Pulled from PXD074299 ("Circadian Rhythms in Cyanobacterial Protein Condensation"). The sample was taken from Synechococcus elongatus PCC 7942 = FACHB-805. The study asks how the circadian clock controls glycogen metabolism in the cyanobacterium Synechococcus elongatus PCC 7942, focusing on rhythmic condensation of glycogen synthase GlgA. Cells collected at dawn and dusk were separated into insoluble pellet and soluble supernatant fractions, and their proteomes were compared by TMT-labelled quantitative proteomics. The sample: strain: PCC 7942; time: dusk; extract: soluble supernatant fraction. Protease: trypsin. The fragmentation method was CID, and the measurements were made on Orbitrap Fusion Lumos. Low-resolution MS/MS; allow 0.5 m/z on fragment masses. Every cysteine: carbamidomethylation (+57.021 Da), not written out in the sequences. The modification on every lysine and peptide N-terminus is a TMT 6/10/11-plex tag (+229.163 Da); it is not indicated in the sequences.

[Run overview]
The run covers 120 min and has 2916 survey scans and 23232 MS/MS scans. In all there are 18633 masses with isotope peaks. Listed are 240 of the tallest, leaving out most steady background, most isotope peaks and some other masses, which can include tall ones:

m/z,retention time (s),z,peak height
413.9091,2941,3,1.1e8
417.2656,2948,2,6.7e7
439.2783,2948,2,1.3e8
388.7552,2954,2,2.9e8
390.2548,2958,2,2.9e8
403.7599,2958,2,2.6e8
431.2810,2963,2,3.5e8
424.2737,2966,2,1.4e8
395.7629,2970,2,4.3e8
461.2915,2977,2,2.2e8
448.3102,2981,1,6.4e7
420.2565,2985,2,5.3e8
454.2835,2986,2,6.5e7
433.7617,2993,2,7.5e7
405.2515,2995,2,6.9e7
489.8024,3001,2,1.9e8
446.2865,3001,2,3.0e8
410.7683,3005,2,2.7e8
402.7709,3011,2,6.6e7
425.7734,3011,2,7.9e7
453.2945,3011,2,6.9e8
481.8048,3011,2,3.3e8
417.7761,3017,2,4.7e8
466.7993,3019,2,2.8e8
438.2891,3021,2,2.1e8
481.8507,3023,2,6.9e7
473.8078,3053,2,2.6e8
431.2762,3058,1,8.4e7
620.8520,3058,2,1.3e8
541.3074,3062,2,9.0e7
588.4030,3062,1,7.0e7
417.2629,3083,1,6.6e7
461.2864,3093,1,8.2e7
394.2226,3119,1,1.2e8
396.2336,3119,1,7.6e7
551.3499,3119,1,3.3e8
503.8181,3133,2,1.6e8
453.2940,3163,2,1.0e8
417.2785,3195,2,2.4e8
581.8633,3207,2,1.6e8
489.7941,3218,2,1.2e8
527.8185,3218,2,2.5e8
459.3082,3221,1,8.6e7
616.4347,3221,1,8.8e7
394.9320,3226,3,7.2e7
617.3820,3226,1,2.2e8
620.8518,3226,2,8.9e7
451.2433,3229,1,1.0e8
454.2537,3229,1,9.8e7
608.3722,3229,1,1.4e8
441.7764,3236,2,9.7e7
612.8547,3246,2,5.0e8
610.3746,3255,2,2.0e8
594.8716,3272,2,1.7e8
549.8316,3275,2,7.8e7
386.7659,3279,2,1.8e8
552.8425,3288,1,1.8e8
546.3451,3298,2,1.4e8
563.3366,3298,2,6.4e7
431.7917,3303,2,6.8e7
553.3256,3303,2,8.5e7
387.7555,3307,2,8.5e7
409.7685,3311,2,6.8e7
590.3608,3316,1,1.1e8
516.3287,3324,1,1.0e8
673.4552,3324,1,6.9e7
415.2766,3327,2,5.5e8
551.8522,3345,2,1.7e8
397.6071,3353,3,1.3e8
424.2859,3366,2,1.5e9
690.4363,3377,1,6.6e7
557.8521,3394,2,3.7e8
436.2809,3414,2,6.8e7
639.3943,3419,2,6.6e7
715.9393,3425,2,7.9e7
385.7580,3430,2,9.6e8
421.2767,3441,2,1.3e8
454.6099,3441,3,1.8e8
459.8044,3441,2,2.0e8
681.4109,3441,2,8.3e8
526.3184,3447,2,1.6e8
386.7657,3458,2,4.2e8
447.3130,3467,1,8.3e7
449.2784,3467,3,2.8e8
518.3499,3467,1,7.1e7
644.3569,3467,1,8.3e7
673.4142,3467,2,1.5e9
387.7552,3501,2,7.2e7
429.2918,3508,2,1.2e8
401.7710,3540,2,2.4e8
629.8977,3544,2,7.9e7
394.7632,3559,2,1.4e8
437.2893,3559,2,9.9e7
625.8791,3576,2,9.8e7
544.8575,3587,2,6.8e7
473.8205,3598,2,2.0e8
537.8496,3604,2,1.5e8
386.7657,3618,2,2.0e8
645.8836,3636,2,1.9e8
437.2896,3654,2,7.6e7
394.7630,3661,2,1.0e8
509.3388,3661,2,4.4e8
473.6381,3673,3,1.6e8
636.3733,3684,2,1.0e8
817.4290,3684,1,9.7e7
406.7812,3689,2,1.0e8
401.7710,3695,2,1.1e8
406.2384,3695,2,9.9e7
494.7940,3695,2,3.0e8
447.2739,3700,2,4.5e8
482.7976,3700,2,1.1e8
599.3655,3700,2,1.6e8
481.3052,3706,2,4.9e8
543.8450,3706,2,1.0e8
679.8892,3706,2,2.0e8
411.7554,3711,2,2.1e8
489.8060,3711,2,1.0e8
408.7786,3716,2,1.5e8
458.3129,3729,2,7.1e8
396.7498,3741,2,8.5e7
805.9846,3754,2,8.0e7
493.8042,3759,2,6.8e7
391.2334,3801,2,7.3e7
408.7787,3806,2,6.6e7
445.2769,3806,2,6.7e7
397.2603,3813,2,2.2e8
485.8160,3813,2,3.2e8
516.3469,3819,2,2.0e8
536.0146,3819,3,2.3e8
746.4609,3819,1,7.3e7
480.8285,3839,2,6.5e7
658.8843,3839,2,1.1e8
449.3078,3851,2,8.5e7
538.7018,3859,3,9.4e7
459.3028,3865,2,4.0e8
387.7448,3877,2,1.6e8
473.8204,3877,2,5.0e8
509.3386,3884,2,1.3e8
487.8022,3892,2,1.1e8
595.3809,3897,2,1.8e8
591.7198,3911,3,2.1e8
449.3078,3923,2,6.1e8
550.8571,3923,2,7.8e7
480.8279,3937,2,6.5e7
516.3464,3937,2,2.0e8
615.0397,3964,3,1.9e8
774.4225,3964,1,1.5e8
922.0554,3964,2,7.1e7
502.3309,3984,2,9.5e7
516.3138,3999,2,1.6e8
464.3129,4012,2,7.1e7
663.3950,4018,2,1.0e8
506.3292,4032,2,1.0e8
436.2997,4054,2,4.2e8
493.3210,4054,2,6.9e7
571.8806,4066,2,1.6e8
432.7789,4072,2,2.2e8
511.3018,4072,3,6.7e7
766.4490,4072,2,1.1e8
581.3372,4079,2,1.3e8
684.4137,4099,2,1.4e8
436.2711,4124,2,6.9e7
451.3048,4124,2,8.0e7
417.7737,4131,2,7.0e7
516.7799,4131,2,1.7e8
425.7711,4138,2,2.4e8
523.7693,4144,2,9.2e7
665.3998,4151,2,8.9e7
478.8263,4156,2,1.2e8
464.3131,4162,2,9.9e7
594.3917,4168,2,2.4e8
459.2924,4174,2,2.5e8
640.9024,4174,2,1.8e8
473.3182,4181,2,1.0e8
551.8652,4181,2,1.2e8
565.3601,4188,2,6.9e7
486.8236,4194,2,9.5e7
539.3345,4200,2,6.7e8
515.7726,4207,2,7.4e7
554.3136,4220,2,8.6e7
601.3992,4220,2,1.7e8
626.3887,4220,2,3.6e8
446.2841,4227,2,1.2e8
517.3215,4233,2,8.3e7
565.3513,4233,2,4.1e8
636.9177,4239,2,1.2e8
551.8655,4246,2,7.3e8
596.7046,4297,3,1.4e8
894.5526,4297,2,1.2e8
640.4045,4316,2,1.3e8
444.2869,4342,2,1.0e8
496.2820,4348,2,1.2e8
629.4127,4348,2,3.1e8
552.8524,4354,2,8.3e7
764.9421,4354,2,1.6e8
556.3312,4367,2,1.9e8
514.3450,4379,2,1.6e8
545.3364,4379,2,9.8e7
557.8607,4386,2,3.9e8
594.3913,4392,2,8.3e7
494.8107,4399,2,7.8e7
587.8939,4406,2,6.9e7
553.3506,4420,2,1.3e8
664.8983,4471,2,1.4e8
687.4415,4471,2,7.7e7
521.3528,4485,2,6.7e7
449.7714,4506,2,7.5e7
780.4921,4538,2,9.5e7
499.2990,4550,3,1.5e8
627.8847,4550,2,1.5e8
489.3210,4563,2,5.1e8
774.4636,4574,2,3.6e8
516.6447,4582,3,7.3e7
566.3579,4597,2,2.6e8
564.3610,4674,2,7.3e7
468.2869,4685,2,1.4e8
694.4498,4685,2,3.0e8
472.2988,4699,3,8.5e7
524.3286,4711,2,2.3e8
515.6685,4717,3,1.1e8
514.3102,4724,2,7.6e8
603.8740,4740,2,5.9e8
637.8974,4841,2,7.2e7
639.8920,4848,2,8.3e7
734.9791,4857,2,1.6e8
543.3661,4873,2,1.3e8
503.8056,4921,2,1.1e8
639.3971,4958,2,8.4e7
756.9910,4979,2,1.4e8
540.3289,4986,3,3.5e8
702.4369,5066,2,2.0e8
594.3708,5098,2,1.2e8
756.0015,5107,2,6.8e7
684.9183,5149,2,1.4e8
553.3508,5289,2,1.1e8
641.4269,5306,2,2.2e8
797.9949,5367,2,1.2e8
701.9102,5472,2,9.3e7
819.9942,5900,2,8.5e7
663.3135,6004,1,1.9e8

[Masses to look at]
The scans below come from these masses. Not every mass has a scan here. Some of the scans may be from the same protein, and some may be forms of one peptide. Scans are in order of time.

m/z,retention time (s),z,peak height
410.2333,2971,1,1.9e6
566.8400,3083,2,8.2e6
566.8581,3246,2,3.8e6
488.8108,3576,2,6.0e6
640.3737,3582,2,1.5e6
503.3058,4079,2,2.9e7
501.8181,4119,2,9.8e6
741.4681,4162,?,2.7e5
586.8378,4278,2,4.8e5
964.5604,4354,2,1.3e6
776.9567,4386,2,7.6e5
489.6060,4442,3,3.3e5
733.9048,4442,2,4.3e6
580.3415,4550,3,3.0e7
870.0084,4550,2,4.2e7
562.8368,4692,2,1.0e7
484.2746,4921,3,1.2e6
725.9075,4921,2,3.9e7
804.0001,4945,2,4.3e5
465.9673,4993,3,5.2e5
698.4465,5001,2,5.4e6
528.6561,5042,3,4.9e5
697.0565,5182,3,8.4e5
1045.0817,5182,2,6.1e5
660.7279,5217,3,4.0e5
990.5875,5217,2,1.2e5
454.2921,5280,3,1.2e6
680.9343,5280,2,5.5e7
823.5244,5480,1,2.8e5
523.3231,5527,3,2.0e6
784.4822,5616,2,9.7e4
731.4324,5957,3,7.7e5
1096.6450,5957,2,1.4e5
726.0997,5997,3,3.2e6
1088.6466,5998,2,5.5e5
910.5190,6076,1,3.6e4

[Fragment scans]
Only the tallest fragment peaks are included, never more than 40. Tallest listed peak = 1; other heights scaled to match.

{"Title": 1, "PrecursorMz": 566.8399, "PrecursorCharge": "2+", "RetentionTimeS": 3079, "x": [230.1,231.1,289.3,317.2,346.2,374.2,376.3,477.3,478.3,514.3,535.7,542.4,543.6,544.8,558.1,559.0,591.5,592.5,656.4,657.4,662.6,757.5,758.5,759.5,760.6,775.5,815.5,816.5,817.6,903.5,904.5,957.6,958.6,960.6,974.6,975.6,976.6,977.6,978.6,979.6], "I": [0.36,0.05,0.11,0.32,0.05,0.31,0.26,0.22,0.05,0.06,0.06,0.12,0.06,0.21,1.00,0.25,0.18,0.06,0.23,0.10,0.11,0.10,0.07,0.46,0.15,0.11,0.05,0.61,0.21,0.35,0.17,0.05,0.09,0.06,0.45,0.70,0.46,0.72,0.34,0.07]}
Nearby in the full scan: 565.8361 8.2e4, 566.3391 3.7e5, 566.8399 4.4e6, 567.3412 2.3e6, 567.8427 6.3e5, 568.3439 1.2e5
Matched peaks:
y(1): 376.3
y(2): 477.3
y(3): 591.5
y(4): 662.6
y(5): 759.5
y(6): 816.5
b(1): 317.2
b(2): 374.2
b(4): 542.4
b(5): 656.4
b(6): 757.5
a(1): 289.3
a(2): 346.2
a(4): 514.3
prec-H2O++: 558.1
y(2) 13C: 478.3
b(4) 13C: 543.6
y(3) 13C: 592.5
b(5) 13C: 657.4
y(5) 13C: 760.6
y(6) 13C: 817.6
Top candidate: SGPANTK (confident, 99%)
Source protein: Probable porin (Synpcc7942_1464, Q31N75)

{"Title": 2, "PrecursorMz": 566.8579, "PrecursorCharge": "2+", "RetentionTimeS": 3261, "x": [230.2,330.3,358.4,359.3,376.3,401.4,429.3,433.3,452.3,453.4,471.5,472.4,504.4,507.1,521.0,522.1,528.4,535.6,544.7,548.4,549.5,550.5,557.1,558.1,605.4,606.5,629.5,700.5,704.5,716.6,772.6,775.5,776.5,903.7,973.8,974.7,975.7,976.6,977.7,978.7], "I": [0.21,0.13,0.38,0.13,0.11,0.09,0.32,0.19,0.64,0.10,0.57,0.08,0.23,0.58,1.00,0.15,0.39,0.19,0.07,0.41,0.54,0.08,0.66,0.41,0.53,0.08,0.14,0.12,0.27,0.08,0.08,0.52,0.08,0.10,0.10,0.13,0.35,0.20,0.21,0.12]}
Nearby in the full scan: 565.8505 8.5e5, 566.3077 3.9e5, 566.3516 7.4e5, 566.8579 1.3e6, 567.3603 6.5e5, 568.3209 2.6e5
Matched peaks:
y(1): 376.3
y(2): 433.3
y(3): 504.4
y(4): 605.4
y(5): 704.5
y(6): 775.5
b(2): 429.3
b(3): 528.4
b(4): 629.5
b(5): 700.5
a(1): 330.3
a(2): 401.4
b(1) or y(1)-H2O: 358.4
y(4) 13C: 606.5
y(6) 13C: 776.5
Top candidate: QAVTAGK (confident, 99%)
Source protein: Glutamyl-tRNA reductase (hemA, Q31QY3)

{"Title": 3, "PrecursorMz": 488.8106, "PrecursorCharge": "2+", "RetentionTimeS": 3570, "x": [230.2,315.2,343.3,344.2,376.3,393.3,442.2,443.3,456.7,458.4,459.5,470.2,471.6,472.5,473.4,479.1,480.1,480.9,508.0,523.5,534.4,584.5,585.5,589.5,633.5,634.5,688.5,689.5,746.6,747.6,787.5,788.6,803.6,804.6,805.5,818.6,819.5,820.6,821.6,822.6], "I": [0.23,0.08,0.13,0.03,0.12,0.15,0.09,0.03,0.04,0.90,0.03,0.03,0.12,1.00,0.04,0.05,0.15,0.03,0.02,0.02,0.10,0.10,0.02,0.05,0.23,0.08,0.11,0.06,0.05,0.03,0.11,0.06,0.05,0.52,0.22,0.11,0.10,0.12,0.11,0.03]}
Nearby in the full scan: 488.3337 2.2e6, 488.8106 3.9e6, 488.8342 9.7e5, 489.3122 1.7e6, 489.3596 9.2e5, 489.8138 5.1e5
Matched peaks: no assignments
Top candidate: unidentified

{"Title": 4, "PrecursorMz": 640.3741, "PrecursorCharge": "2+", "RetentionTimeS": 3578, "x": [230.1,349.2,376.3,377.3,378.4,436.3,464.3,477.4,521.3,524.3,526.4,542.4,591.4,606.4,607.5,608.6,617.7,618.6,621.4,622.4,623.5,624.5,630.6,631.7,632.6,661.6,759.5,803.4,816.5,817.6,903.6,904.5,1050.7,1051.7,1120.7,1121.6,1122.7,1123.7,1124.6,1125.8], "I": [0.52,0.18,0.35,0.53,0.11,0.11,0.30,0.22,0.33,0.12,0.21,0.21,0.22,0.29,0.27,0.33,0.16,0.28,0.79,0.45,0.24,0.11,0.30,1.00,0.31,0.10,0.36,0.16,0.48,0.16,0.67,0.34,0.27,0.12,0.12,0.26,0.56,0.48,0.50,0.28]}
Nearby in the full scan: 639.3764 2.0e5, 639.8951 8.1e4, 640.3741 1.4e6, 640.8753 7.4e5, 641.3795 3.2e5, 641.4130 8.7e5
Compared with scan 1, this peptide measures about 147.07 Da heavier. The peaks in common include that scan's y(1), y(2), y(3), y(5) and y(6). Moved by the same mass: that scan's b(1) to 464.3 (b(2) here), b(2) to 521.3 (b(3) here), b(5) to 803.4 (b(6) here).
Matched peaks:
y(1): 376.3
y(2): 477.4
y(3): 591.4
y(5): 759.5
y(6): 816.5
y(7): 903.6
b(1): 377.3
b(2): 464.3
b(3): 521.3
b(6): 803.4
a(1): 349.2
a(2): 436.3
prec-H2O++: 631.7
b(1) 13C: 378.4
y(6) 13C: 817.6
Top candidate: FSGPANTK (confident, 99%)
Source protein: Probable porin (Synpcc7942_1464, Q31N75)

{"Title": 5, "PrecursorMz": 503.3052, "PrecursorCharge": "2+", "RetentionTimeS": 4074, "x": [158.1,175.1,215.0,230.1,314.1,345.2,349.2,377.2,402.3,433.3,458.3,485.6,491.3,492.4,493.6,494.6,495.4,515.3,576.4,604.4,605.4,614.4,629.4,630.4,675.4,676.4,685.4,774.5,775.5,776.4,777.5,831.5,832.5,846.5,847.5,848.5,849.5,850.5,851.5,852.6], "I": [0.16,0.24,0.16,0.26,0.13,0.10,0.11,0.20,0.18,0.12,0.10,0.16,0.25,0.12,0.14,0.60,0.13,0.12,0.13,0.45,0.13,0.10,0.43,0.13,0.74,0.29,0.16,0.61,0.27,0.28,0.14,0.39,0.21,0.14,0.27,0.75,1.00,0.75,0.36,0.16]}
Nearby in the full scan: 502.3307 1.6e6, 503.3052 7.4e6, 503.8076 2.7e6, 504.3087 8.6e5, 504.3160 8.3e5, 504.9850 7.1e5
Matched peaks:
y(1): 175.1
y(4): 402.3
y(5): 515.3
y(6): 629.4
b(1): 377.2
b(2): 491.3
b(3): 604.4
b(4): 675.4
b(5): 774.5
b(6): 831.5
y(1)-NH3: 158.1
a(1): 349.2
a(3): 576.4
prec-H2O++: 494.6
b(3) 13C: 605.4
y(6) 13C: 630.4
b(4) 13C: 676.4
b(5) 13C: 775.5
b(6) 13C: 832.5
Top candidate: FNIAVGR (confident, 99%)
Source protein: Tyrosine--tRNA ligase (tyrS, Q31K19)

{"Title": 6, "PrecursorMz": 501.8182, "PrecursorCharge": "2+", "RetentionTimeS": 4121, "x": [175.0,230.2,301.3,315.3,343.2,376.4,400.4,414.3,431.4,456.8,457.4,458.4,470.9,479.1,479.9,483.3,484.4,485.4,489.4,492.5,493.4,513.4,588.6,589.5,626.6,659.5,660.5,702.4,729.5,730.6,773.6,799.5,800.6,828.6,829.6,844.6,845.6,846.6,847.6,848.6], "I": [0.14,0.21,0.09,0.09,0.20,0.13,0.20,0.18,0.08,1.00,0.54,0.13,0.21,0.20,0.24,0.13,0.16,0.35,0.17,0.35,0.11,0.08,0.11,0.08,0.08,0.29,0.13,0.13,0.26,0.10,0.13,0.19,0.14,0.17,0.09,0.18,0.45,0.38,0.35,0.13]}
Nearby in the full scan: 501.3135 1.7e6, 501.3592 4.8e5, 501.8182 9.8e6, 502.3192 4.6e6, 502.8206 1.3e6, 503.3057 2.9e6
Matched peaks:
y(1): 175.0
y(6): 702.4
b(1): 301.3
b(2): 414.3
b(3): 485.4
b(5): 729.5
b(6): 828.6
a(3): 457.4
prec-H2O++: 492.5
b(5) 13C: 730.6
b(6) 13C: 829.6
Top candidate: AIAPFVR (confident, 98%)
Source protein: Uncharacterized protein (Synpcc7942_1321, Q31NL8)

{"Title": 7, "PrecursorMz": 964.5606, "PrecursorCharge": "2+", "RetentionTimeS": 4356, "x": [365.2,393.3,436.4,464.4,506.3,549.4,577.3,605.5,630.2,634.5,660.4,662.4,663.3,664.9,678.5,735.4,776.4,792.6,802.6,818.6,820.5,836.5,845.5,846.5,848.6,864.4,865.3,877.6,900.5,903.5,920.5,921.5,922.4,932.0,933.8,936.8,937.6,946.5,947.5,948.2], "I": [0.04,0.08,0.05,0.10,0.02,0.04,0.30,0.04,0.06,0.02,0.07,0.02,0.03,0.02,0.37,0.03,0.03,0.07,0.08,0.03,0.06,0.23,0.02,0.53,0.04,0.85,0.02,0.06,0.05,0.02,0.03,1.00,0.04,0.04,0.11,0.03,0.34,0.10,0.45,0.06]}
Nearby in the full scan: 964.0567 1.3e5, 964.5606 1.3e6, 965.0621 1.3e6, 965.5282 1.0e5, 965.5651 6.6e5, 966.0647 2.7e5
Matched peaks: no assignments
Top candidate: unknown

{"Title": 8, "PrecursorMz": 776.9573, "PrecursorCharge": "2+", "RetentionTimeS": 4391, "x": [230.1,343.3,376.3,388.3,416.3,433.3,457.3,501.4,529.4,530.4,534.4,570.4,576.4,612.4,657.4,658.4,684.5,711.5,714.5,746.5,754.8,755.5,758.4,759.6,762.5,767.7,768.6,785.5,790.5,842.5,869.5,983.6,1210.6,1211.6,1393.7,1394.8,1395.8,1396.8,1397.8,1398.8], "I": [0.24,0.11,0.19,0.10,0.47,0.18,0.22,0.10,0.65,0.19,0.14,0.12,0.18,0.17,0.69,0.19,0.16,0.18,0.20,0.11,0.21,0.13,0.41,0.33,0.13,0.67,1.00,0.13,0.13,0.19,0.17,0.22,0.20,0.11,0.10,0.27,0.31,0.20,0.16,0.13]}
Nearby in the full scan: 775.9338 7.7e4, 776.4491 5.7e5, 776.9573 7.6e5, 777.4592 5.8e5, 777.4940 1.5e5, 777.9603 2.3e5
Matched peaks:
y(1): 376.3
y(2): 433.3
y(3): 534.4
y(6): 869.5
y(7): 983.6
y(9): 1210.6
b(1): 343.3
b(2): 457.3
b(3): 570.4
b(4): 684.5
b(5): 785.5
y(2)-NH3: 416.3
prec-H2O++: 767.7
y(9) 13C: 1211.6
Top candidate: LNLNTSFTGK (confident, 99%)
Source protein: Probable porin (Synpcc7942_1464, Q31N75)

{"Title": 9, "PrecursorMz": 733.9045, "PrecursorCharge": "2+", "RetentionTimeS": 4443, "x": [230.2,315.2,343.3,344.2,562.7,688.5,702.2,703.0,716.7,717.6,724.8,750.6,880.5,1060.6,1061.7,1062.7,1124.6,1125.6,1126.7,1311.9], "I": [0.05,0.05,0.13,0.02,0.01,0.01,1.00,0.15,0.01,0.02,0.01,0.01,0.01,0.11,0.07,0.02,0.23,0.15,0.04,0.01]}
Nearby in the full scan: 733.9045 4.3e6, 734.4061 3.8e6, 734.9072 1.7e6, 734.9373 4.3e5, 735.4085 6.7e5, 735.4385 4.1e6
Matched peaks:
y(8): 880.5
y(10): 1124.6
b(1): 343.3
b(4): 750.6
a(1): 315.2
y(10) 13C: 1125.6
Top candidate: IPFYGPM[+15.9949]AAVR (fairly confident, 90%)
Source protein: Polyribonucleotide nucleotidyltransferase (pnp, Q31KE9)

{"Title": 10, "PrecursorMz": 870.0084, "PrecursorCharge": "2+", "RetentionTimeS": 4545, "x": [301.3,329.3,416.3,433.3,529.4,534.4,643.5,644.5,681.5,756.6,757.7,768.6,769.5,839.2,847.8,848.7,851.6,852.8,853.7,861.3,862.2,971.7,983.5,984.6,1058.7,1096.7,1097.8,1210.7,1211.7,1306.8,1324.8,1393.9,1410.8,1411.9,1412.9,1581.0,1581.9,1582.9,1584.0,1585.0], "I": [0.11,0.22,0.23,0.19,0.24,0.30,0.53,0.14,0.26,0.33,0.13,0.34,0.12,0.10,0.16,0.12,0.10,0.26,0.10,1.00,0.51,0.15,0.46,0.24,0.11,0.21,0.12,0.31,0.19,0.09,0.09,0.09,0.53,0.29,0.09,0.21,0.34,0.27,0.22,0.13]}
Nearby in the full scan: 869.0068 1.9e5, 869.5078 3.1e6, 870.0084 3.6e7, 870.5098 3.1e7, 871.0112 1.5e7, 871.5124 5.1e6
Relative to scan 8, the neutral mass is about 186.10 Da heavier. Shared peaks include scan 8's y(2), y(3), y(7) and y(9). Moved by the same mass: scan 8's b(1) to 529.4 (b(3) here), b(2) to 643.5 (b(4) here), b(3) to 756.6 (b(5) here), b(5) to 971.7 (b(7) here).
Matched peaks:
y(2): 433.3
y(3): 534.4
y(4): 681.5
y(5): 768.6
y(7): 983.5
y(8): 1096.7
y(9): 1210.7
y(11): 1410.8
b(1): 329.3
b(2): 416.3
b(3): 529.4
b(4): 643.5
b(5): 756.6
b(7): 971.7
b(8): 1058.7
b(10): 1306.8
y(6)-H2O: 851.6
a(1): 301.3
prec-H2O++: 861.3
b(4) 13C: 644.5
b(5) 13C: 757.7
y(5) 13C: 769.5
y(7) 13C: 984.6
y(8) 13C: 1097.8
y(9) 13C: 1211.7
y(11) 13C: 1411.9
Top candidate: VSLNLNTSFTGK (confident, 99%)
Source protein: Probable porin (Synpcc7942_1464, Q31N75)

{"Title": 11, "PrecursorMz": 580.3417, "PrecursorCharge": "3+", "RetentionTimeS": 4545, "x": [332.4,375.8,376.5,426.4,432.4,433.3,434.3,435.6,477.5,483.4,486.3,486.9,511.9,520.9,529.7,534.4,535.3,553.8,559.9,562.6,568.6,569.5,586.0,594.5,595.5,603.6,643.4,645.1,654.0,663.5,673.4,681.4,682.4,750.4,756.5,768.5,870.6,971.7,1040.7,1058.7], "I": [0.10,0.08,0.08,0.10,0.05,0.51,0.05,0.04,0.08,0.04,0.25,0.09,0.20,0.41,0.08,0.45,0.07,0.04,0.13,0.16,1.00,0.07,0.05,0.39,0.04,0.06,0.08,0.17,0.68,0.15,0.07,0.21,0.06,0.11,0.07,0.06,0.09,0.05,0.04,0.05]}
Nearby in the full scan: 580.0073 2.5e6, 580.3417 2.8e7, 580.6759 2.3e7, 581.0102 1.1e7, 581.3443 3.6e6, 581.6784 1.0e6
The same neutral mass as scan 10, at another charge and at about the same time. Recurring here: that scan's b(4), b(5), b(7), b(8), y(2), y(3), y(4) and y(5).
Matched peaks:
y(1): 376.5
y(2): 433.3
y(3): 534.4
y(4): 681.4
y(5): 768.5
b(4): 643.4
b(5): 756.5
b(6): 870.6
b(7): 971.7
b(7)++: 486.3
b(8): 1058.7
b(9)++: 603.6
b(10)++: 654.0
y(4)-H2O: 663.5
y(5)-H2O: 750.4
y(6)-H2O++: 426.4
y(7)-H2O++: 483.4
b(7)-H2O++: 477.5
b(8)-H2O: 1040.7
b(8)-H2O++: 520.9
b(9)-H2O++: 594.5
b(10)-H2O++: 645.1
b(11)-H2O++: 673.4
y(2) 13C: 434.3
y(3) 13C: 535.3
Top candidate: VSLNLNTSFTGK (confident, 99%)
Source protein: Probable porin (Synpcc7942_1464, Q31N75)

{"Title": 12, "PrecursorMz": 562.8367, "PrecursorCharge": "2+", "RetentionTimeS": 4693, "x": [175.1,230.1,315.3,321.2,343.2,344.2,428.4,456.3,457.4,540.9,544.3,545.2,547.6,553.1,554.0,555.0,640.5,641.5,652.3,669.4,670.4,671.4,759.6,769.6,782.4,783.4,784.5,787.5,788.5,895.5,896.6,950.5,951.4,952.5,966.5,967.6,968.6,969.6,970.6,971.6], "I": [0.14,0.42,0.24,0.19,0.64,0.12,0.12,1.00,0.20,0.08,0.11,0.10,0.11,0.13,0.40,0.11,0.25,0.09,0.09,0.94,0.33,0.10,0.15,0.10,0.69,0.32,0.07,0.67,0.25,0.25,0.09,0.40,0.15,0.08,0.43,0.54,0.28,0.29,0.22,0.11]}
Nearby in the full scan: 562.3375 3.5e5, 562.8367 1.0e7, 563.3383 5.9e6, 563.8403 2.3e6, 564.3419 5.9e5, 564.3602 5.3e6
Matched peaks:
y(1): 175.1
y(5): 669.4
y(6): 782.4
b(1): 343.2
b(2): 456.3
b(4): 640.5
b(5): 787.5
b(6): 950.5
y(2)-NH3: 321.2
y(5)-NH3: 652.3
a(1): 315.3
a(2): 428.4
prec-H2O++: 554.0
b(2) 13C: 457.4
b(4) 13C: 641.5
y(5) 13C: 670.4
y(6) 13C: 783.4
b(5) 13C: 788.5
b(6) 13C: 951.4
Top candidate: LLPSFYR (confident, 99%)
Source protein: Permease (Synpcc7942_0518, Q31QW9)

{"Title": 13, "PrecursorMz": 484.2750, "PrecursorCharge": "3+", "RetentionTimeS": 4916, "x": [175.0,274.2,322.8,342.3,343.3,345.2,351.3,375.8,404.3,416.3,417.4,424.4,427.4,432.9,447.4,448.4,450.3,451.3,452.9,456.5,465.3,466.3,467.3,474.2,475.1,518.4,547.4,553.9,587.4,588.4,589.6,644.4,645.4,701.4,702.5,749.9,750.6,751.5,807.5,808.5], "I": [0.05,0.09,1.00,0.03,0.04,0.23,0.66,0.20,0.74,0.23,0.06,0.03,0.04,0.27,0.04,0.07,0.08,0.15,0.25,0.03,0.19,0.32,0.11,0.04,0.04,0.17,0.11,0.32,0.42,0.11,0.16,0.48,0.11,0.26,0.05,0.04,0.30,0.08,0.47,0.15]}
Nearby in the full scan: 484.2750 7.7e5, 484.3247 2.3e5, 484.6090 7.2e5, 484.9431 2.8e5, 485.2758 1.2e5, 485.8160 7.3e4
Matched peaks:
y(1): 175.0
y(2): 274.2
y(3): 345.2
y(4): 416.3
y(5): 547.4
y(6): 644.4
y(6)++: 322.8
y(7): 701.4
y(7)++: 351.3
y(8)++: 432.9
b(1): 343.3
b(3): 587.4
b(4): 750.6
b(4)++: 375.8
b(5): 807.5
b(5)++: 404.3
b(6)++: 452.9
b(7)++: 518.4
b(8)++: 553.9
b(9)++: 589.6
y(7)-H2O++: 342.3
y(4) 13C: 417.4
b(3) 13C: 588.4
y(6) 13C: 645.4
y(7) 13C: 702.5
b(4) 13C: 751.5
b(5) 13C: 808.5
Top candidate: IPFYGPMAAVR (confident, 99%)
Source protein: Polyribonucleotide nucleotidyltransferase (pnp, Q31KE9)

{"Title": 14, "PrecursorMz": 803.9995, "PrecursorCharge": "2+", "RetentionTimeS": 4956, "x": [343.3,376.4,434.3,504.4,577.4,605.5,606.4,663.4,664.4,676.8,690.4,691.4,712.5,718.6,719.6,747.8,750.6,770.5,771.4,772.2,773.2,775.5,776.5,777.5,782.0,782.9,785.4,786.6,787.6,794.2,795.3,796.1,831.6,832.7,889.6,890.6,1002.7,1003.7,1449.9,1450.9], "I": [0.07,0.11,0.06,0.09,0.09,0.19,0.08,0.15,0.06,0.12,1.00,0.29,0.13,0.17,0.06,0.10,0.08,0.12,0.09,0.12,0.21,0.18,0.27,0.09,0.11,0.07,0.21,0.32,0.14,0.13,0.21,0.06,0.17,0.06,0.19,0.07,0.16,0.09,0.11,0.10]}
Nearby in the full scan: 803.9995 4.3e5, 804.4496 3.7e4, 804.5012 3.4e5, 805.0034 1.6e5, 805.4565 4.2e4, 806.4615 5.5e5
Matched peaks:
y(1): 376.4
y(2): 504.4
y(3): 605.5
y(4): 718.6
y(5): 831.6
b(2): 434.3
b(4): 663.4
b(5): 776.5
b(6): 889.6
b(7): 1002.7
prec-H2O++: 795.3
y(3) 13C: 606.4
b(4) 13C: 664.4
y(4) 13C: 719.6
b(5) 13C: 777.5
y(5) 13C: 832.7
b(6) 13C: 890.6
b(7) 13C: 1003.7
Top candidate: GFTQLLLTQK (confident, 99%)
Source protein: TPR repeat (Synpcc7942_2280, Q31KV9)

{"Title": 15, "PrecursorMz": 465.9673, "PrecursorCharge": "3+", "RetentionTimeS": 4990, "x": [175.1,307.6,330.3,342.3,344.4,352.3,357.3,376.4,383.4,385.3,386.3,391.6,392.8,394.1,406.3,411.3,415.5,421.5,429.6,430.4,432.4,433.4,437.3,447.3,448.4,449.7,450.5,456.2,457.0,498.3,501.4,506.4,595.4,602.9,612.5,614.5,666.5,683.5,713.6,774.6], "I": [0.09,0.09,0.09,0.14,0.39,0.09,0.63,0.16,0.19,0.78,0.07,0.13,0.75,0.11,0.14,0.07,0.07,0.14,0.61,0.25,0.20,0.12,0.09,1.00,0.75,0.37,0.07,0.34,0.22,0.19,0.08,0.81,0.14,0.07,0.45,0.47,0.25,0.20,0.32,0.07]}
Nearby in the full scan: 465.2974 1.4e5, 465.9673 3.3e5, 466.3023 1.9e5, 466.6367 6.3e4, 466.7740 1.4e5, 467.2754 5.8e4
Matched peaks:
y(1): 175.1
y(3): 385.3
y(4): 498.3
y(5): 612.5
y(6): 683.5
y(6)++: 342.3
b(3): 501.4
b(4): 614.5
b(5): 713.6
b(5)++: 357.3
b(6)++: 392.8
b(7)++: 449.7
b(8)++: 506.4
y(5)-NH3: 595.4
y(6)-NH3: 666.5
y(3) 13C: 386.3
Top candidate: VTALVANLPIR (confident, 99%)
Source protein: Cell division topological specificity factor (minE, Q31PU2)

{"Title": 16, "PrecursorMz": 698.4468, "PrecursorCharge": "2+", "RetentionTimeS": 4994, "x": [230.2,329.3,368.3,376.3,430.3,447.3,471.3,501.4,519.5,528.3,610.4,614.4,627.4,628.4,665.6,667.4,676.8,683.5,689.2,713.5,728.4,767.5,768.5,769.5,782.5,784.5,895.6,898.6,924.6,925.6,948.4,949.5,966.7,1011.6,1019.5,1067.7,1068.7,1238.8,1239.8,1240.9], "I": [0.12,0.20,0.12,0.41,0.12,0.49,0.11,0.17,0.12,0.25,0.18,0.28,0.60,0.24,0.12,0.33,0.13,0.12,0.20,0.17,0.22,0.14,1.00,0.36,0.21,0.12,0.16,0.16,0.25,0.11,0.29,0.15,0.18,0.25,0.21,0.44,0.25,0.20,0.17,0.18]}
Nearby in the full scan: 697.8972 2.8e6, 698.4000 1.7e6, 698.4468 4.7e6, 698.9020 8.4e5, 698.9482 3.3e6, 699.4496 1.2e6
Same neutral mass as scan 15, at another charge and at about the same time. Shared peaks include scan 15's b(3), b(4), b(5) and y(6).
Matched peaks:
y(6): 683.5
y(7): 782.5
y(8): 895.6
y(9): 966.7
y(10): 1067.7
b(1): 329.3
b(2): 430.3
b(3): 501.4
b(4): 614.4
b(5): 713.5
b(6): 784.5
b(7): 898.6
b(8): 1011.6
y(3)-NH3: 368.3
y(10) 13C: 1068.7
Top candidate: VTALVANLPIR (confident, 99%)
Source protein: Cell division topological specificity factor (minE, Q31PU2)

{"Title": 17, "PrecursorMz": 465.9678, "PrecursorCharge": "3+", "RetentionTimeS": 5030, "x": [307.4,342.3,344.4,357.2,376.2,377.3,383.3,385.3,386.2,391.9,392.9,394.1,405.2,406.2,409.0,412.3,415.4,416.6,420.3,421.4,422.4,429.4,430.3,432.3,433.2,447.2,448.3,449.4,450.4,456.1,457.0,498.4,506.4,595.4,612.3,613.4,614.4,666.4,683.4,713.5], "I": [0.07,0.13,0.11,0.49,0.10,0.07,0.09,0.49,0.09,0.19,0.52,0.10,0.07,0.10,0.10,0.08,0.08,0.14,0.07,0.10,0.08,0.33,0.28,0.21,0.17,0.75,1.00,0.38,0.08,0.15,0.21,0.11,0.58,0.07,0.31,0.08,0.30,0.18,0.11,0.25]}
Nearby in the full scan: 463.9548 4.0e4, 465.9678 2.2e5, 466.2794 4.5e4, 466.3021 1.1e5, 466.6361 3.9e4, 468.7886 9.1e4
Same precursor as scan 15. The peaks in common include scan 15's b(5)++, b(6)++, b(8)++, y(3), y(4), y(5), y(6) and y(6)++.
Matched peaks:
y(3): 385.3
y(4): 498.4
y(5): 612.3
y(6): 683.4
y(6)++: 342.3
y(7)++: 391.9
y(8)++: 448.3
b(4): 614.4
b(5): 713.5
b(5)++: 357.2
b(6)++: 392.9
b(8)++: 506.4
y(5)-NH3: 595.4
y(6)-NH3: 666.4
b(2)-H2O: 412.3
y(3) 13C: 386.2
y(5) 13C: 613.4
Top candidate: VTALVANLPIR (confident, 99%)
Source protein: Cell division topological specificity factor (minE, Q31PU2)

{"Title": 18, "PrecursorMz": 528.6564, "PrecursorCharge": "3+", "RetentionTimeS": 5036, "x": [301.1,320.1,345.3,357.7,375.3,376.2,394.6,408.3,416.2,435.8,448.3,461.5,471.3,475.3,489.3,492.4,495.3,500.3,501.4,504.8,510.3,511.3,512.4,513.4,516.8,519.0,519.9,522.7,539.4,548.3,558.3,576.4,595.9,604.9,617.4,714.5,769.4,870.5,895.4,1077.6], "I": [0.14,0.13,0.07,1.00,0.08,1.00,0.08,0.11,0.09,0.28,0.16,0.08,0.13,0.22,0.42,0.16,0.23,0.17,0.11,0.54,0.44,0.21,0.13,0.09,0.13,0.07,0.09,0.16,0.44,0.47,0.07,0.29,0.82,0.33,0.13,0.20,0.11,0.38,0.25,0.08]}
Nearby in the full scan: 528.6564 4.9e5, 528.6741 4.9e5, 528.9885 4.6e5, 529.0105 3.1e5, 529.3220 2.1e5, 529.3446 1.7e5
Matched peaks:
y(1): 376.2
y(2): 489.3
y(3): 576.4
y(4)++: 345.3
b(5): 895.4
b(5)++: 448.3
b(6)++: 504.8
b(7)++: 548.3
y(2)-H2O: 471.3
y(3)-H2O: 558.3
b(7)-H2O: 1077.6
b(7)-H2O++: 539.4
b(8)++ or y(8)++: 604.9
Top candidate: M[+15.9949]YILEISLK (confident, 99%)
Source protein: UPF0367 protein Synpcc7942_1638 (Synpcc7942_1638, Q31MQ1) (or a close relative)

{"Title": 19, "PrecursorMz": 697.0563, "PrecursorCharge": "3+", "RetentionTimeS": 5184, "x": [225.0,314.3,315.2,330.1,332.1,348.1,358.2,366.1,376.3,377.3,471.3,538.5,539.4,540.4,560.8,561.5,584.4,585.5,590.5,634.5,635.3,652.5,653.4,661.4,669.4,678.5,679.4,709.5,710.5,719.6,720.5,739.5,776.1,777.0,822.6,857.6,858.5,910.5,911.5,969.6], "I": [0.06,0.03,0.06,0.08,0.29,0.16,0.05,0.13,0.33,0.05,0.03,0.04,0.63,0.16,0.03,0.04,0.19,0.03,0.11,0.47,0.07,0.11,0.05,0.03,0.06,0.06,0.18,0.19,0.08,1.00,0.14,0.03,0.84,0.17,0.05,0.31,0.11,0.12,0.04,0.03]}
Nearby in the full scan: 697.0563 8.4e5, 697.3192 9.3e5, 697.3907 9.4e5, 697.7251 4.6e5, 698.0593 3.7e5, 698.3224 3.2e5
Matched peaks:
y(1): 376.3
y(2): 539.4
y(3): 652.5
y(4): 709.5
y(5): 822.6
y(6): 969.6
y(8)++: 590.5
b(4): 739.5
b(6): 910.5
b(8)++: 560.8
b(9)++: 634.5
b(11)++: 719.6
b(12)++: 776.1
b(13)++: 857.6
y(1) 13C: 377.3
y(2) 13C: 540.4
y(3) 13C: 653.4
b(6) 13C: 911.5
Top candidate: AYFQGNPLM[+15.9949]LGLYK (confident, 99%)
Source protein: CO2 hydration protein (chpY, Q8VPV7)

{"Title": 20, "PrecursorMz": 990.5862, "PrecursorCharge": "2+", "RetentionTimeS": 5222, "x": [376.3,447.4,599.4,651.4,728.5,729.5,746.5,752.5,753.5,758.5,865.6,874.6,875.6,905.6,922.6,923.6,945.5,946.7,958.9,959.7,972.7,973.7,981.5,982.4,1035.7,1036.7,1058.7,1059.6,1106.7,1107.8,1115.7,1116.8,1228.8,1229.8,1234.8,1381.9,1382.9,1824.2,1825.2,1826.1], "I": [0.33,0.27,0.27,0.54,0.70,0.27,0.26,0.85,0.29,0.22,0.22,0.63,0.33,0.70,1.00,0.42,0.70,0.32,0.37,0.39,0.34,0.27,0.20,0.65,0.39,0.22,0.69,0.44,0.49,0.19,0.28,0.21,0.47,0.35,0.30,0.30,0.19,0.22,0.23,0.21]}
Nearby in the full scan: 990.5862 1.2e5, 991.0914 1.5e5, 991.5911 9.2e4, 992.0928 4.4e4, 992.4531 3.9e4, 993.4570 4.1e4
Matched peaks:
y(1): 376.3
y(2): 447.4
y(4): 651.4
y(5): 752.5
y(6): 865.6
y(7): 922.6
y(8): 1035.7
y(9): 1106.7
y(10): 1234.8
y(11): 1381.9
b(3): 599.4
b(4): 746.5
b(5): 874.6
b(6): 945.5
b(7): 1058.7
b(8): 1115.7
b(9): 1228.8
y(7)-NH3: 905.6
b(4)-H2O: 728.5
prec-H2O++: 981.5
y(5) 13C: 753.5
b(5) 13C: 875.6
y(7) 13C: 923.6
b(6) 13C: 946.7
y(8) 13C: 1036.7
b(7) 13C: 1059.6
y(9) 13C: 1107.8
b(8) 13C: 1116.8
b(9) 13C: 1229.8
y(11) 13C: 1382.9
Top candidate: LQQFQALGITGFAK (confident, 99%)
Source protein: SPOR domain-containing protein (Synpcc7942_1508, Q31N31)

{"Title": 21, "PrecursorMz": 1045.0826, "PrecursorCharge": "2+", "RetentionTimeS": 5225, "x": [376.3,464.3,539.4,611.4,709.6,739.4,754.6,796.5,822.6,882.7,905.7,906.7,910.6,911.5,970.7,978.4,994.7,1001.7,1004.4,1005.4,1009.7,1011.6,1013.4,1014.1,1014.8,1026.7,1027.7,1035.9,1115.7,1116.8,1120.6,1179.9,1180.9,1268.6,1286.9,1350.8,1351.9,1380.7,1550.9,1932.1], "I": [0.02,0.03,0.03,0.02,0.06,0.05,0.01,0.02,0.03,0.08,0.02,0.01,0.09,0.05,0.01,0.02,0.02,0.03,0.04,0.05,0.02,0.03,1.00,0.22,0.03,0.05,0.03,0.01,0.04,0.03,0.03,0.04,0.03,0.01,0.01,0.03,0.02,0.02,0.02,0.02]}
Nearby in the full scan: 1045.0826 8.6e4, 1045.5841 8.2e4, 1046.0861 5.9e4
The same neutral mass as scan 19, at another charge. Recurring here: that scan's b(4), b(6), y(1), y(2), y(4) and y(5).
Matched peaks:
y(1): 376.3
y(2): 539.4
y(4): 709.6
y(5): 822.6
y(8): 1179.9
y(10): 1350.8
b(2): 464.3
b(3): 611.4
b(4): 739.4
b(5): 796.5
b(6): 910.6
b(8): 1120.6
b(10): 1380.7
b(12): 1550.9
a(6): 882.7
b(6) 13C: 911.5
y(8) 13C: 1180.9
y(10) 13C: 1351.9
Top candidate: AYFQGNPLM[+15.9949]LGLYK (confident, 99%)
Source protein: CO2 hydration protein (chpY, Q8VPV7)

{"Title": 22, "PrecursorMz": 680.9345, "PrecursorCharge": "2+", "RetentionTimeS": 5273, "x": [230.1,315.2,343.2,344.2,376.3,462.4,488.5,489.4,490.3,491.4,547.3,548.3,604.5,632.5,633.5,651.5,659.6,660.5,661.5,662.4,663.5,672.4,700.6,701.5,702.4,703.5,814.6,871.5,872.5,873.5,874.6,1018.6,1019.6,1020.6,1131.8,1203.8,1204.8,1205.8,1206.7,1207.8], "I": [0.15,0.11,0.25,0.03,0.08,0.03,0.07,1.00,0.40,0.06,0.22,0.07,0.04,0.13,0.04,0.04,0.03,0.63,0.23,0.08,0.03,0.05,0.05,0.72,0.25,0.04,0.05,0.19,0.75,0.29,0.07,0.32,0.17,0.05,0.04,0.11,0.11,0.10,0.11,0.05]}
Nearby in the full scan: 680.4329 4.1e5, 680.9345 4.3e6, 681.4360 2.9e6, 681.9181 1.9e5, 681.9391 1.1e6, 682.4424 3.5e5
Matched peaks:
y(1): 376.3
y(2): 489.4
y(3): 604.5
y(4): 701.5
y(5): 814.6
y(6): 871.5
y(7): 1018.6
b(1): 343.2
b(3): 547.3
b(4): 660.5
b(6): 872.5
a(1): 315.2
a(2): 462.4
a(4): 632.5
b(3) 13C: 548.3
b(4) 13C: 661.5
y(4) 13C: 702.4
b(6) 13C: 873.5
y(7) 13C: 1019.6
Top candidate: IFGLPDLK (confident, 99%)
Source protein: Aspartate-semialdehyde dehydrogenase (asd, Q31M41)

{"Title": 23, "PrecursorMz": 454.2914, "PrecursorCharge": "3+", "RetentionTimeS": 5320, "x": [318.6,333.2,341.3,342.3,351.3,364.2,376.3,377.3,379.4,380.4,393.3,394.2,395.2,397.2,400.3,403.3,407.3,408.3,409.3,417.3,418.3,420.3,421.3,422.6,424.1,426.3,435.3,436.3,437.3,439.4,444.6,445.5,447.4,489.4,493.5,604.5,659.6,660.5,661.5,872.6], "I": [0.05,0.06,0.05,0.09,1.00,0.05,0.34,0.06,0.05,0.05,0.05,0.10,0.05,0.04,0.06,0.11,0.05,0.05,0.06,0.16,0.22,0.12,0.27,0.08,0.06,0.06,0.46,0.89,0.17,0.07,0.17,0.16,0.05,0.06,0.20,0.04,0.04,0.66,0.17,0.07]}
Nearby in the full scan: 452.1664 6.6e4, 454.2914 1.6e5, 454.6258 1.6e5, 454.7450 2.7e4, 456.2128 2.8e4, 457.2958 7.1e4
Same neutral mass as scan 22, at another charge. Recurring here: that scan's b(4), b(6), y(1), y(2) and y(3).
Matched peaks:
y(1): 376.3
y(2): 489.4
y(3): 604.5
y(4)++: 351.3
y(6)++: 436.3
b(4): 660.5
b(5)++: 379.4
b(6): 872.6
b(7)++: 493.5
y(4)-H2O++: 342.3
y(1) 13C: 377.3
b(4) 13C: 661.5
Top candidate: IFGLPDLK (confident, 99%)
Source protein: Aspartate-semialdehyde dehydrogenase (asd, Q31M41)

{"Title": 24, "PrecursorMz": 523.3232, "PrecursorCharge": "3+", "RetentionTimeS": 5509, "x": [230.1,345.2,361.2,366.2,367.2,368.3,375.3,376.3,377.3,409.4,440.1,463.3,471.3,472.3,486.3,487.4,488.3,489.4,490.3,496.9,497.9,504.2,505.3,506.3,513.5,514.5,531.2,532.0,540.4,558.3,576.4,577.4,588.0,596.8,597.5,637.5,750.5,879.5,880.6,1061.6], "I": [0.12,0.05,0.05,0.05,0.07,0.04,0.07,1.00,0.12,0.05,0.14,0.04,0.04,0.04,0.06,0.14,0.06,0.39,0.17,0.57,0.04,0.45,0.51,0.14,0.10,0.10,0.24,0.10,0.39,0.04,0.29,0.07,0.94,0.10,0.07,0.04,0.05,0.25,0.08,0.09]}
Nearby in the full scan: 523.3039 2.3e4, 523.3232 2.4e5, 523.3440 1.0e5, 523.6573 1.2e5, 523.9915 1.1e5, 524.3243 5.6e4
Compared with scan 18, this peptide measures about 16.00 Da lighter. Shared peaks include scan 18's y(1), y(2), y(3) and y(4)++. Shifted by that mass, divided by the ion's charge: scan 18's b(5) to 879.5, b(5)++ to 440.1, b(6)++ to 496.9, b(7)++ to 540.4.
Matched peaks:
y(1): 376.3
y(2): 489.4
y(3): 576.4
y(4)++: 345.2
b(1): 361.2
b(3): 637.5
b(4): 750.5
b(5): 879.5
b(5)++: 440.1
b(6)++: 496.9
b(7)++: 540.4
b(8)++: 596.8
y(2)-H2O: 471.3
y(2)-NH3: 472.3
y(3)-H2O: 558.3
b(7)-H2O: 1061.6
b(7)-H2O++: 531.2
b(8)-H2O++: 588.0
y(1) 13C: 377.3
y(2) 13C: 490.3
y(3) 13C: 577.4
b(5) 13C: 880.6
Top candidate: MYILEISLK (confident, 99%)
Source protein: UPF0367 protein Synpcc7942_1638 (Synpcc7942_1638, Q31MQ1) (or a close relative)

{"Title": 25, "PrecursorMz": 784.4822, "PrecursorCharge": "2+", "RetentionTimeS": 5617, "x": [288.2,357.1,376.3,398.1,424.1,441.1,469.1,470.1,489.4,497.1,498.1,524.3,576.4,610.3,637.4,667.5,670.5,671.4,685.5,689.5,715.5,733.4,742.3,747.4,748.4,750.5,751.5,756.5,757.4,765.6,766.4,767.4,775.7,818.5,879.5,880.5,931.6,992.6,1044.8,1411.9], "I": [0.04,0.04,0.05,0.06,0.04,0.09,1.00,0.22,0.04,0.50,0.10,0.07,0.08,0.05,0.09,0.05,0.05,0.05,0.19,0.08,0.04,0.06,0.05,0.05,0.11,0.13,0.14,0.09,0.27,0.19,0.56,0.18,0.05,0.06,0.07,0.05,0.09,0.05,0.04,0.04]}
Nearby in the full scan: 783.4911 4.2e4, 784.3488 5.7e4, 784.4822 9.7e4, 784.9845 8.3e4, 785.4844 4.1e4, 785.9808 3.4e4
The same neutral mass as scan 24, at another charge, but 2 min later. The peaks in common include that scan's b(3), b(4), b(5), y(1), y(2) and y(3).
Matched peaks:
y(1): 376.3
y(2): 489.4
y(3): 576.4
y(4): 689.5
y(5): 818.5
y(6): 931.6
y(7): 1044.8
b(2): 524.3
b(3): 637.4
b(4): 750.5
b(5): 879.5
b(6): 992.6
y(4)-H2O: 671.4
b(4)-NH3: 733.4
prec-H2O++: 775.7
b(5) 13C: 880.5
Top candidate: MYILEISLK (fairly confident, 90%)
Source protein: UPF0367 protein Synpcc7942_1638 (Synpcc7942_1638, Q31MQ1) (or a close relative)

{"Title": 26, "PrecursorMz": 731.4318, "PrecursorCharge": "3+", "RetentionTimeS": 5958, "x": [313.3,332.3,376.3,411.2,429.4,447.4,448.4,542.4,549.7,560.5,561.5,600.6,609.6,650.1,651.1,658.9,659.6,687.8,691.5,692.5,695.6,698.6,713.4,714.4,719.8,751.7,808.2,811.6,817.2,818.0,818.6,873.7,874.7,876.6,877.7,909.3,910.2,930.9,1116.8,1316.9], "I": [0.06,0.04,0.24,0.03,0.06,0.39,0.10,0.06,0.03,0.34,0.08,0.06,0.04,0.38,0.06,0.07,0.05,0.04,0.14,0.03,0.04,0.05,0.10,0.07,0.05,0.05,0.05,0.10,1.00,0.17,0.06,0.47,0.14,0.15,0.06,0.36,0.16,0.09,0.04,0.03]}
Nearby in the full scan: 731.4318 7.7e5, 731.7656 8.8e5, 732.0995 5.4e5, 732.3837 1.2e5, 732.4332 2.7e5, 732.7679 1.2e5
Matched peaks:
y(1): 376.3
y(2): 447.4
y(3): 560.5
y(4): 691.5
y(6): 876.6
b(4): 698.6
b(5): 811.6
b(8): 1116.8
b(9)++: 609.6
b(10): 1316.9
b(10)++: 658.9
b(12)++: 751.7
b(13)++: 817.2
b(14)++: 873.7
b(15)++: 909.3
y(2)-H2O: 429.4
y(3)-H2O: 542.4
b(9)-H2O++: 600.6
b(10)-H2O++: 650.1
b(13)-H2O++: 808.2
y(2) 13C: 448.4
y(3) 13C: 561.5
y(4) 13C: 692.5
y(6) 13C: 877.7
Top candidate: ILELLGTM[+15.9949]TVGQMLAK (confident, 99%)
Source protein: Tyrosine--tRNA ligase (tyrS, Q31K19)

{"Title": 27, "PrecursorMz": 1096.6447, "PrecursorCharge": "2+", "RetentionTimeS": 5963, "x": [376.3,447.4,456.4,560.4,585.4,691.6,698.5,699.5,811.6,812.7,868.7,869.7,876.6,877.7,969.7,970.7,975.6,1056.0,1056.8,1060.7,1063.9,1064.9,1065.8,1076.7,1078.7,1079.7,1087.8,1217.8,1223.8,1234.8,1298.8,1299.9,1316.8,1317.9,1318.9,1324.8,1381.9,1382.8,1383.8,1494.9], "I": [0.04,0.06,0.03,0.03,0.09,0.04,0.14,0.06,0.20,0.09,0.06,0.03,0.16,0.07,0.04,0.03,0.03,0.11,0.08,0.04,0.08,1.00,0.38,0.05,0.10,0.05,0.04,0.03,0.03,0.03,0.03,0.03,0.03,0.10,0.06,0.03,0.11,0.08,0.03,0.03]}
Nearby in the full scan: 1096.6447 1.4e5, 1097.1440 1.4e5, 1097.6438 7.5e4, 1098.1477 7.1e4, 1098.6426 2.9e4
The same neutral mass as scan 26, at another charge and at about the same time. Shared peaks include scan 26's b(4), b(5), b(10), y(1), y(2), y(3), y(4) and y(6).
Matched peaks:
y(1): 376.3
y(2): 447.4
y(3): 560.4
y(4): 691.6
y(6): 876.6
y(7): 975.6
y(8): 1076.7
y(9): 1223.8
y(10): 1324.8
y(11): 1381.9
y(12): 1494.9
b(2): 456.4
b(3): 585.4
b(4): 698.5
b(5): 811.6
b(6): 868.7
b(7): 969.7
b(9): 1217.8
b(10): 1316.8
b(10)-H2O: 1298.8
prec-H2O++: 1087.8
b(4) 13C: 699.5
b(5) 13C: 812.7
b(6) 13C: 869.7
y(6) 13C: 877.7
b(7) 13C: 970.7
y(11) 13C: 1382.8
Top candidate: ILELLGTM[+15.9949]TVGQMLAK (confident, 99%)
Source protein: Tyrosine--tRNA ligase (tyrS, Q31K19)

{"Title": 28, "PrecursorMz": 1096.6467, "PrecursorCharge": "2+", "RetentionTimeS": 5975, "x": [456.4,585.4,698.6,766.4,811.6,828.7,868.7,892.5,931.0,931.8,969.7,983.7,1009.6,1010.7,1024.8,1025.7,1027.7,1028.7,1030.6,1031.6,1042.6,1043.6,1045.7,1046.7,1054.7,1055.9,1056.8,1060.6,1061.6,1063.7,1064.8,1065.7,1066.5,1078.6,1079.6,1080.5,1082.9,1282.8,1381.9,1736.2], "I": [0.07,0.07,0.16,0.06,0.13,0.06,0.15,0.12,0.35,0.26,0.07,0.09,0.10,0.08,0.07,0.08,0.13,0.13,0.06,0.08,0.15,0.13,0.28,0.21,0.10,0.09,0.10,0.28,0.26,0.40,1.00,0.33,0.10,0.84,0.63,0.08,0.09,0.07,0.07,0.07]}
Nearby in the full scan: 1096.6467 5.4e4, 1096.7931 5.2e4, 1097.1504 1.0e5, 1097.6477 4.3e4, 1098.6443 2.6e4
The same precursor as scan 27 and at about the same time. A modification may sit on another residue here, which would move the fragments between the two sites. Shared peaks include that scan's b(2), b(3), b(4), b(5), b(6), b(7) and y(11).
Matched peaks:
y(6): 892.5
y(11): 1381.9
b(2): 456.4
b(3): 585.4
b(4): 698.6
b(5): 811.6
b(6): 868.7
b(7): 969.7
b(8)-H2O: 1082.9
b(10)-H2O: 1282.8
Top candidate: ILELLGTMTVGQM[+15.9949]LAK (fairly confident, 90%)
Source protein: Tyrosine--tRNA ligase (tyrS, Q31K19)

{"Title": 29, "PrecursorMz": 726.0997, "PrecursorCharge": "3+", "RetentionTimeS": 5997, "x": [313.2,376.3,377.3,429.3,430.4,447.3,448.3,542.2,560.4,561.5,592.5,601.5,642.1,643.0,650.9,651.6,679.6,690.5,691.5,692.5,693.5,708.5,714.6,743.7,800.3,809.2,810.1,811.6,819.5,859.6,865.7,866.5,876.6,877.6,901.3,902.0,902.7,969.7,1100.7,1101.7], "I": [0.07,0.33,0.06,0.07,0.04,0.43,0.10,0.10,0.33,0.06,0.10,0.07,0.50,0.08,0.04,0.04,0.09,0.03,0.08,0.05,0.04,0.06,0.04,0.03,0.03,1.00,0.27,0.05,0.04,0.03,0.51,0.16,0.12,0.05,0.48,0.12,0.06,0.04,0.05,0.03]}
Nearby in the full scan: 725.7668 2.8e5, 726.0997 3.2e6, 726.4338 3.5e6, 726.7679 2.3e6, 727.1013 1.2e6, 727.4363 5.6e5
Against scan 26, the neutral mass is about 16.00 Da lighter. Recurring here: that scan's b(5), y(1), y(2), y(3), y(4) and y(6). Shifted by that mass, divided by the ion's charge: scan 26's b(8) to 1100.7, b(9)++ to 601.5, b(10)++ to 650.9, b(12)++ to 743.7, b(13)++ to 809.2.
Matched peaks:
y(1): 376.3
y(2): 447.3
y(3): 560.4
y(4): 691.5
y(5): 819.5
y(6): 876.6
b(5): 811.6
b(7): 969.7
b(8): 1100.7
b(9)++: 601.5
b(10)++: 650.9
b(11)++: 679.6
b(12)++: 743.7
b(13)++: 809.2
b(14)++: 865.7
b(15)++: 901.3
y(2)-H2O: 429.3
y(6)-NH3: 859.6
b(9)-H2O++: 592.5
b(10)-H2O++: 642.1
y(1) 13C: 377.3
y(2) 13C: 448.3
y(3) 13C: 561.5
y(6) 13C: 877.6
b(8) 13C: 1101.7
Top candidate: ILELLGTMTVGQMLAK (confident, 99%)
Source protein: Tyrosine--tRNA ligase (tyrS, Q31K19)

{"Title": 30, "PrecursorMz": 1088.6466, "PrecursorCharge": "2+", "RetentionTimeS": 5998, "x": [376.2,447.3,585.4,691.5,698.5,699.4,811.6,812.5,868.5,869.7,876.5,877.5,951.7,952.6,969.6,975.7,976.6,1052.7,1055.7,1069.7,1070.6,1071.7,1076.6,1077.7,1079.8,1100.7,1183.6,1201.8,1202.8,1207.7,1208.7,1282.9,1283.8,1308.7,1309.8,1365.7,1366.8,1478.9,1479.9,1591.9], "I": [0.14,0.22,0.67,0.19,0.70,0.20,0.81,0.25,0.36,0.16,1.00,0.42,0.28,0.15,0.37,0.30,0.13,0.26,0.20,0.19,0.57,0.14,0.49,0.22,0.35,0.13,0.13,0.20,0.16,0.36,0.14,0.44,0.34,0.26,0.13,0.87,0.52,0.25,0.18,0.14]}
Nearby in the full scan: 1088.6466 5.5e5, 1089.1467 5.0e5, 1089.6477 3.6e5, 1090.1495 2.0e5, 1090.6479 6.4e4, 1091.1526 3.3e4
Same neutral mass as scan 29, at another charge and at about the same time. The peaks in common include that scan's b(5), b(7), b(8), y(1), y(2), y(4) and y(6).
Matched peaks:
y(1): 376.2
y(2): 447.3
y(4): 691.5
y(6): 876.5
y(7): 975.7
y(8): 1076.6
y(9): 1207.7
y(10): 1308.7
y(11): 1365.7
y(12): 1478.9
y(13): 1591.9
b(3): 585.4
b(4): 698.5
b(5): 811.6
b(6): 868.5
b(7): 969.6
b(8): 1100.7
b(9): 1201.8
b(7)-H2O: 951.7
b(9)-H2O: 1183.6
b(10)-H2O: 1282.9
prec-H2O++: 1079.8
b(4) 13C: 699.4
b(5) 13C: 812.5
b(6) 13C: 869.7
y(6) 13C: 877.5
b(7)-H2O 13C: 952.6
y(7) 13C: 976.6
y(8) 13C: 1077.7
b(9) 13C: 1202.8
y(9) 13C: 1208.7
b(10)-H2O 13C: 1283.8
y(10) 13C: 1309.8
y(11) 13C: 1366.8
y(12) 13C: 1479.9
Top candidate: ILELLGTMTVGQMLAK (confident, 99%)
Source protein: Tyrosine--tRNA ligase (tyrS, Q31K19)

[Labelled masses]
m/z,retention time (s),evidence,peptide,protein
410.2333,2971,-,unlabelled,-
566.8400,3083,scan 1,SGPANTK,Probable porin (Q31N75)
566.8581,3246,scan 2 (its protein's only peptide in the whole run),QAVTAGK,hemA (rests on one peptide)
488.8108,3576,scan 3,unlabelled,-
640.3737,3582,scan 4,FSGPANTK,Probable porin (Q31N75)
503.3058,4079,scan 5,FNIAVGR,tyrS
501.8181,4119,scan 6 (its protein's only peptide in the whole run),AIAPFVR,Uncharacterized protein (Q31NL8) (rests on one peptide)
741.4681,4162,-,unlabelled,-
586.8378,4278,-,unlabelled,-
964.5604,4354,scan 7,unlabelled,-
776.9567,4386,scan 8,LNLNTSFTGK,Probable porin (Q31N75)
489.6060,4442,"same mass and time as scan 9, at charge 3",IPFYGPM[+15.9949]AAVR,pnp
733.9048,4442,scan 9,IPFYGPM[+15.9949]AAVR,pnp
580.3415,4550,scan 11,VSLNLNTSFTGK,Probable porin (Q31N75)
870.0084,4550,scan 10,VSLNLNTSFTGK,Probable porin (Q31N75)
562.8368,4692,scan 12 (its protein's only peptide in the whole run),LLPSFYR,Permease (Q31QW9) (rests on one peptide)
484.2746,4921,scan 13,IPFYGPMAAVR,pnp
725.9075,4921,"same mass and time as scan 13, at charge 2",IPFYGPMAAVR,pnp
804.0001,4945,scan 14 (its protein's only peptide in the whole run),GFTQLLLTQK,TPR repeat (Q31KV9) (rests on one peptide)
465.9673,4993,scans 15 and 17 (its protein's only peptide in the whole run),VTALVANLPIR,minE (rests on one peptide)
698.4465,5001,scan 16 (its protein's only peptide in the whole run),VTALVANLPIR,minE (rests on one peptide)
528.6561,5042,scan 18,M[+15.9949]YILEISLK,Synpcc7942_1638 (or a close relative)
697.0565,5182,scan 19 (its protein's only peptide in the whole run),AYFQGNPLM[+15.9949]LGLYK,chpY (rests on one peptide)
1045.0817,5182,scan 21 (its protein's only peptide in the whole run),AYFQGNPLM[+15.9949]LGLYK,chpY (rests on one peptide)
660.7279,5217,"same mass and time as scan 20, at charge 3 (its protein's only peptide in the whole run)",LQQFQALGITGFAK,SPOR domain-containing protein (Q31N31) (rests on one peptide)
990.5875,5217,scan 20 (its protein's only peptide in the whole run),LQQFQALGITGFAK,SPOR domain-containing protein (Q31N31) (rests on one peptide)
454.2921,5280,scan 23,IFGLPDLK,asd
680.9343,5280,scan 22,IFGLPDLK,asd
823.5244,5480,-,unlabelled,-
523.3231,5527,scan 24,MYILEISLK,Synpcc7942_1638 (or a close relative)
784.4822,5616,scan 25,MYILEISLK,Synpcc7942_1638 (or a close relative)
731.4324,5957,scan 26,ILELLGTM[+15.9949]TVGQMLAK,tyrS
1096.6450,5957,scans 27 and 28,ILELLGTM[+15.9949]TVGQMLAK,tyrS
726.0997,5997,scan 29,ILELLGTMTVGQMLAK,tyrS
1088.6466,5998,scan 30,ILELLGTMTVGQMLAK,tyrS
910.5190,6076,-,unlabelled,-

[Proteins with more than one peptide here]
- Scans 1, 4, 8, 10 and 11: 4 peptides of Probable porin (Synpcc7942_1464, Q31N75). These scans cover residues 190-201 and 284-291 of its 531 residues.
- Scans 5, 26, 27, 28, 29 and 30: 2 peptides of Tyrosine--tRNA ligase (tyrS, Q31K19). These scans cover residues 143-158 and 202-208 of its 402 residues.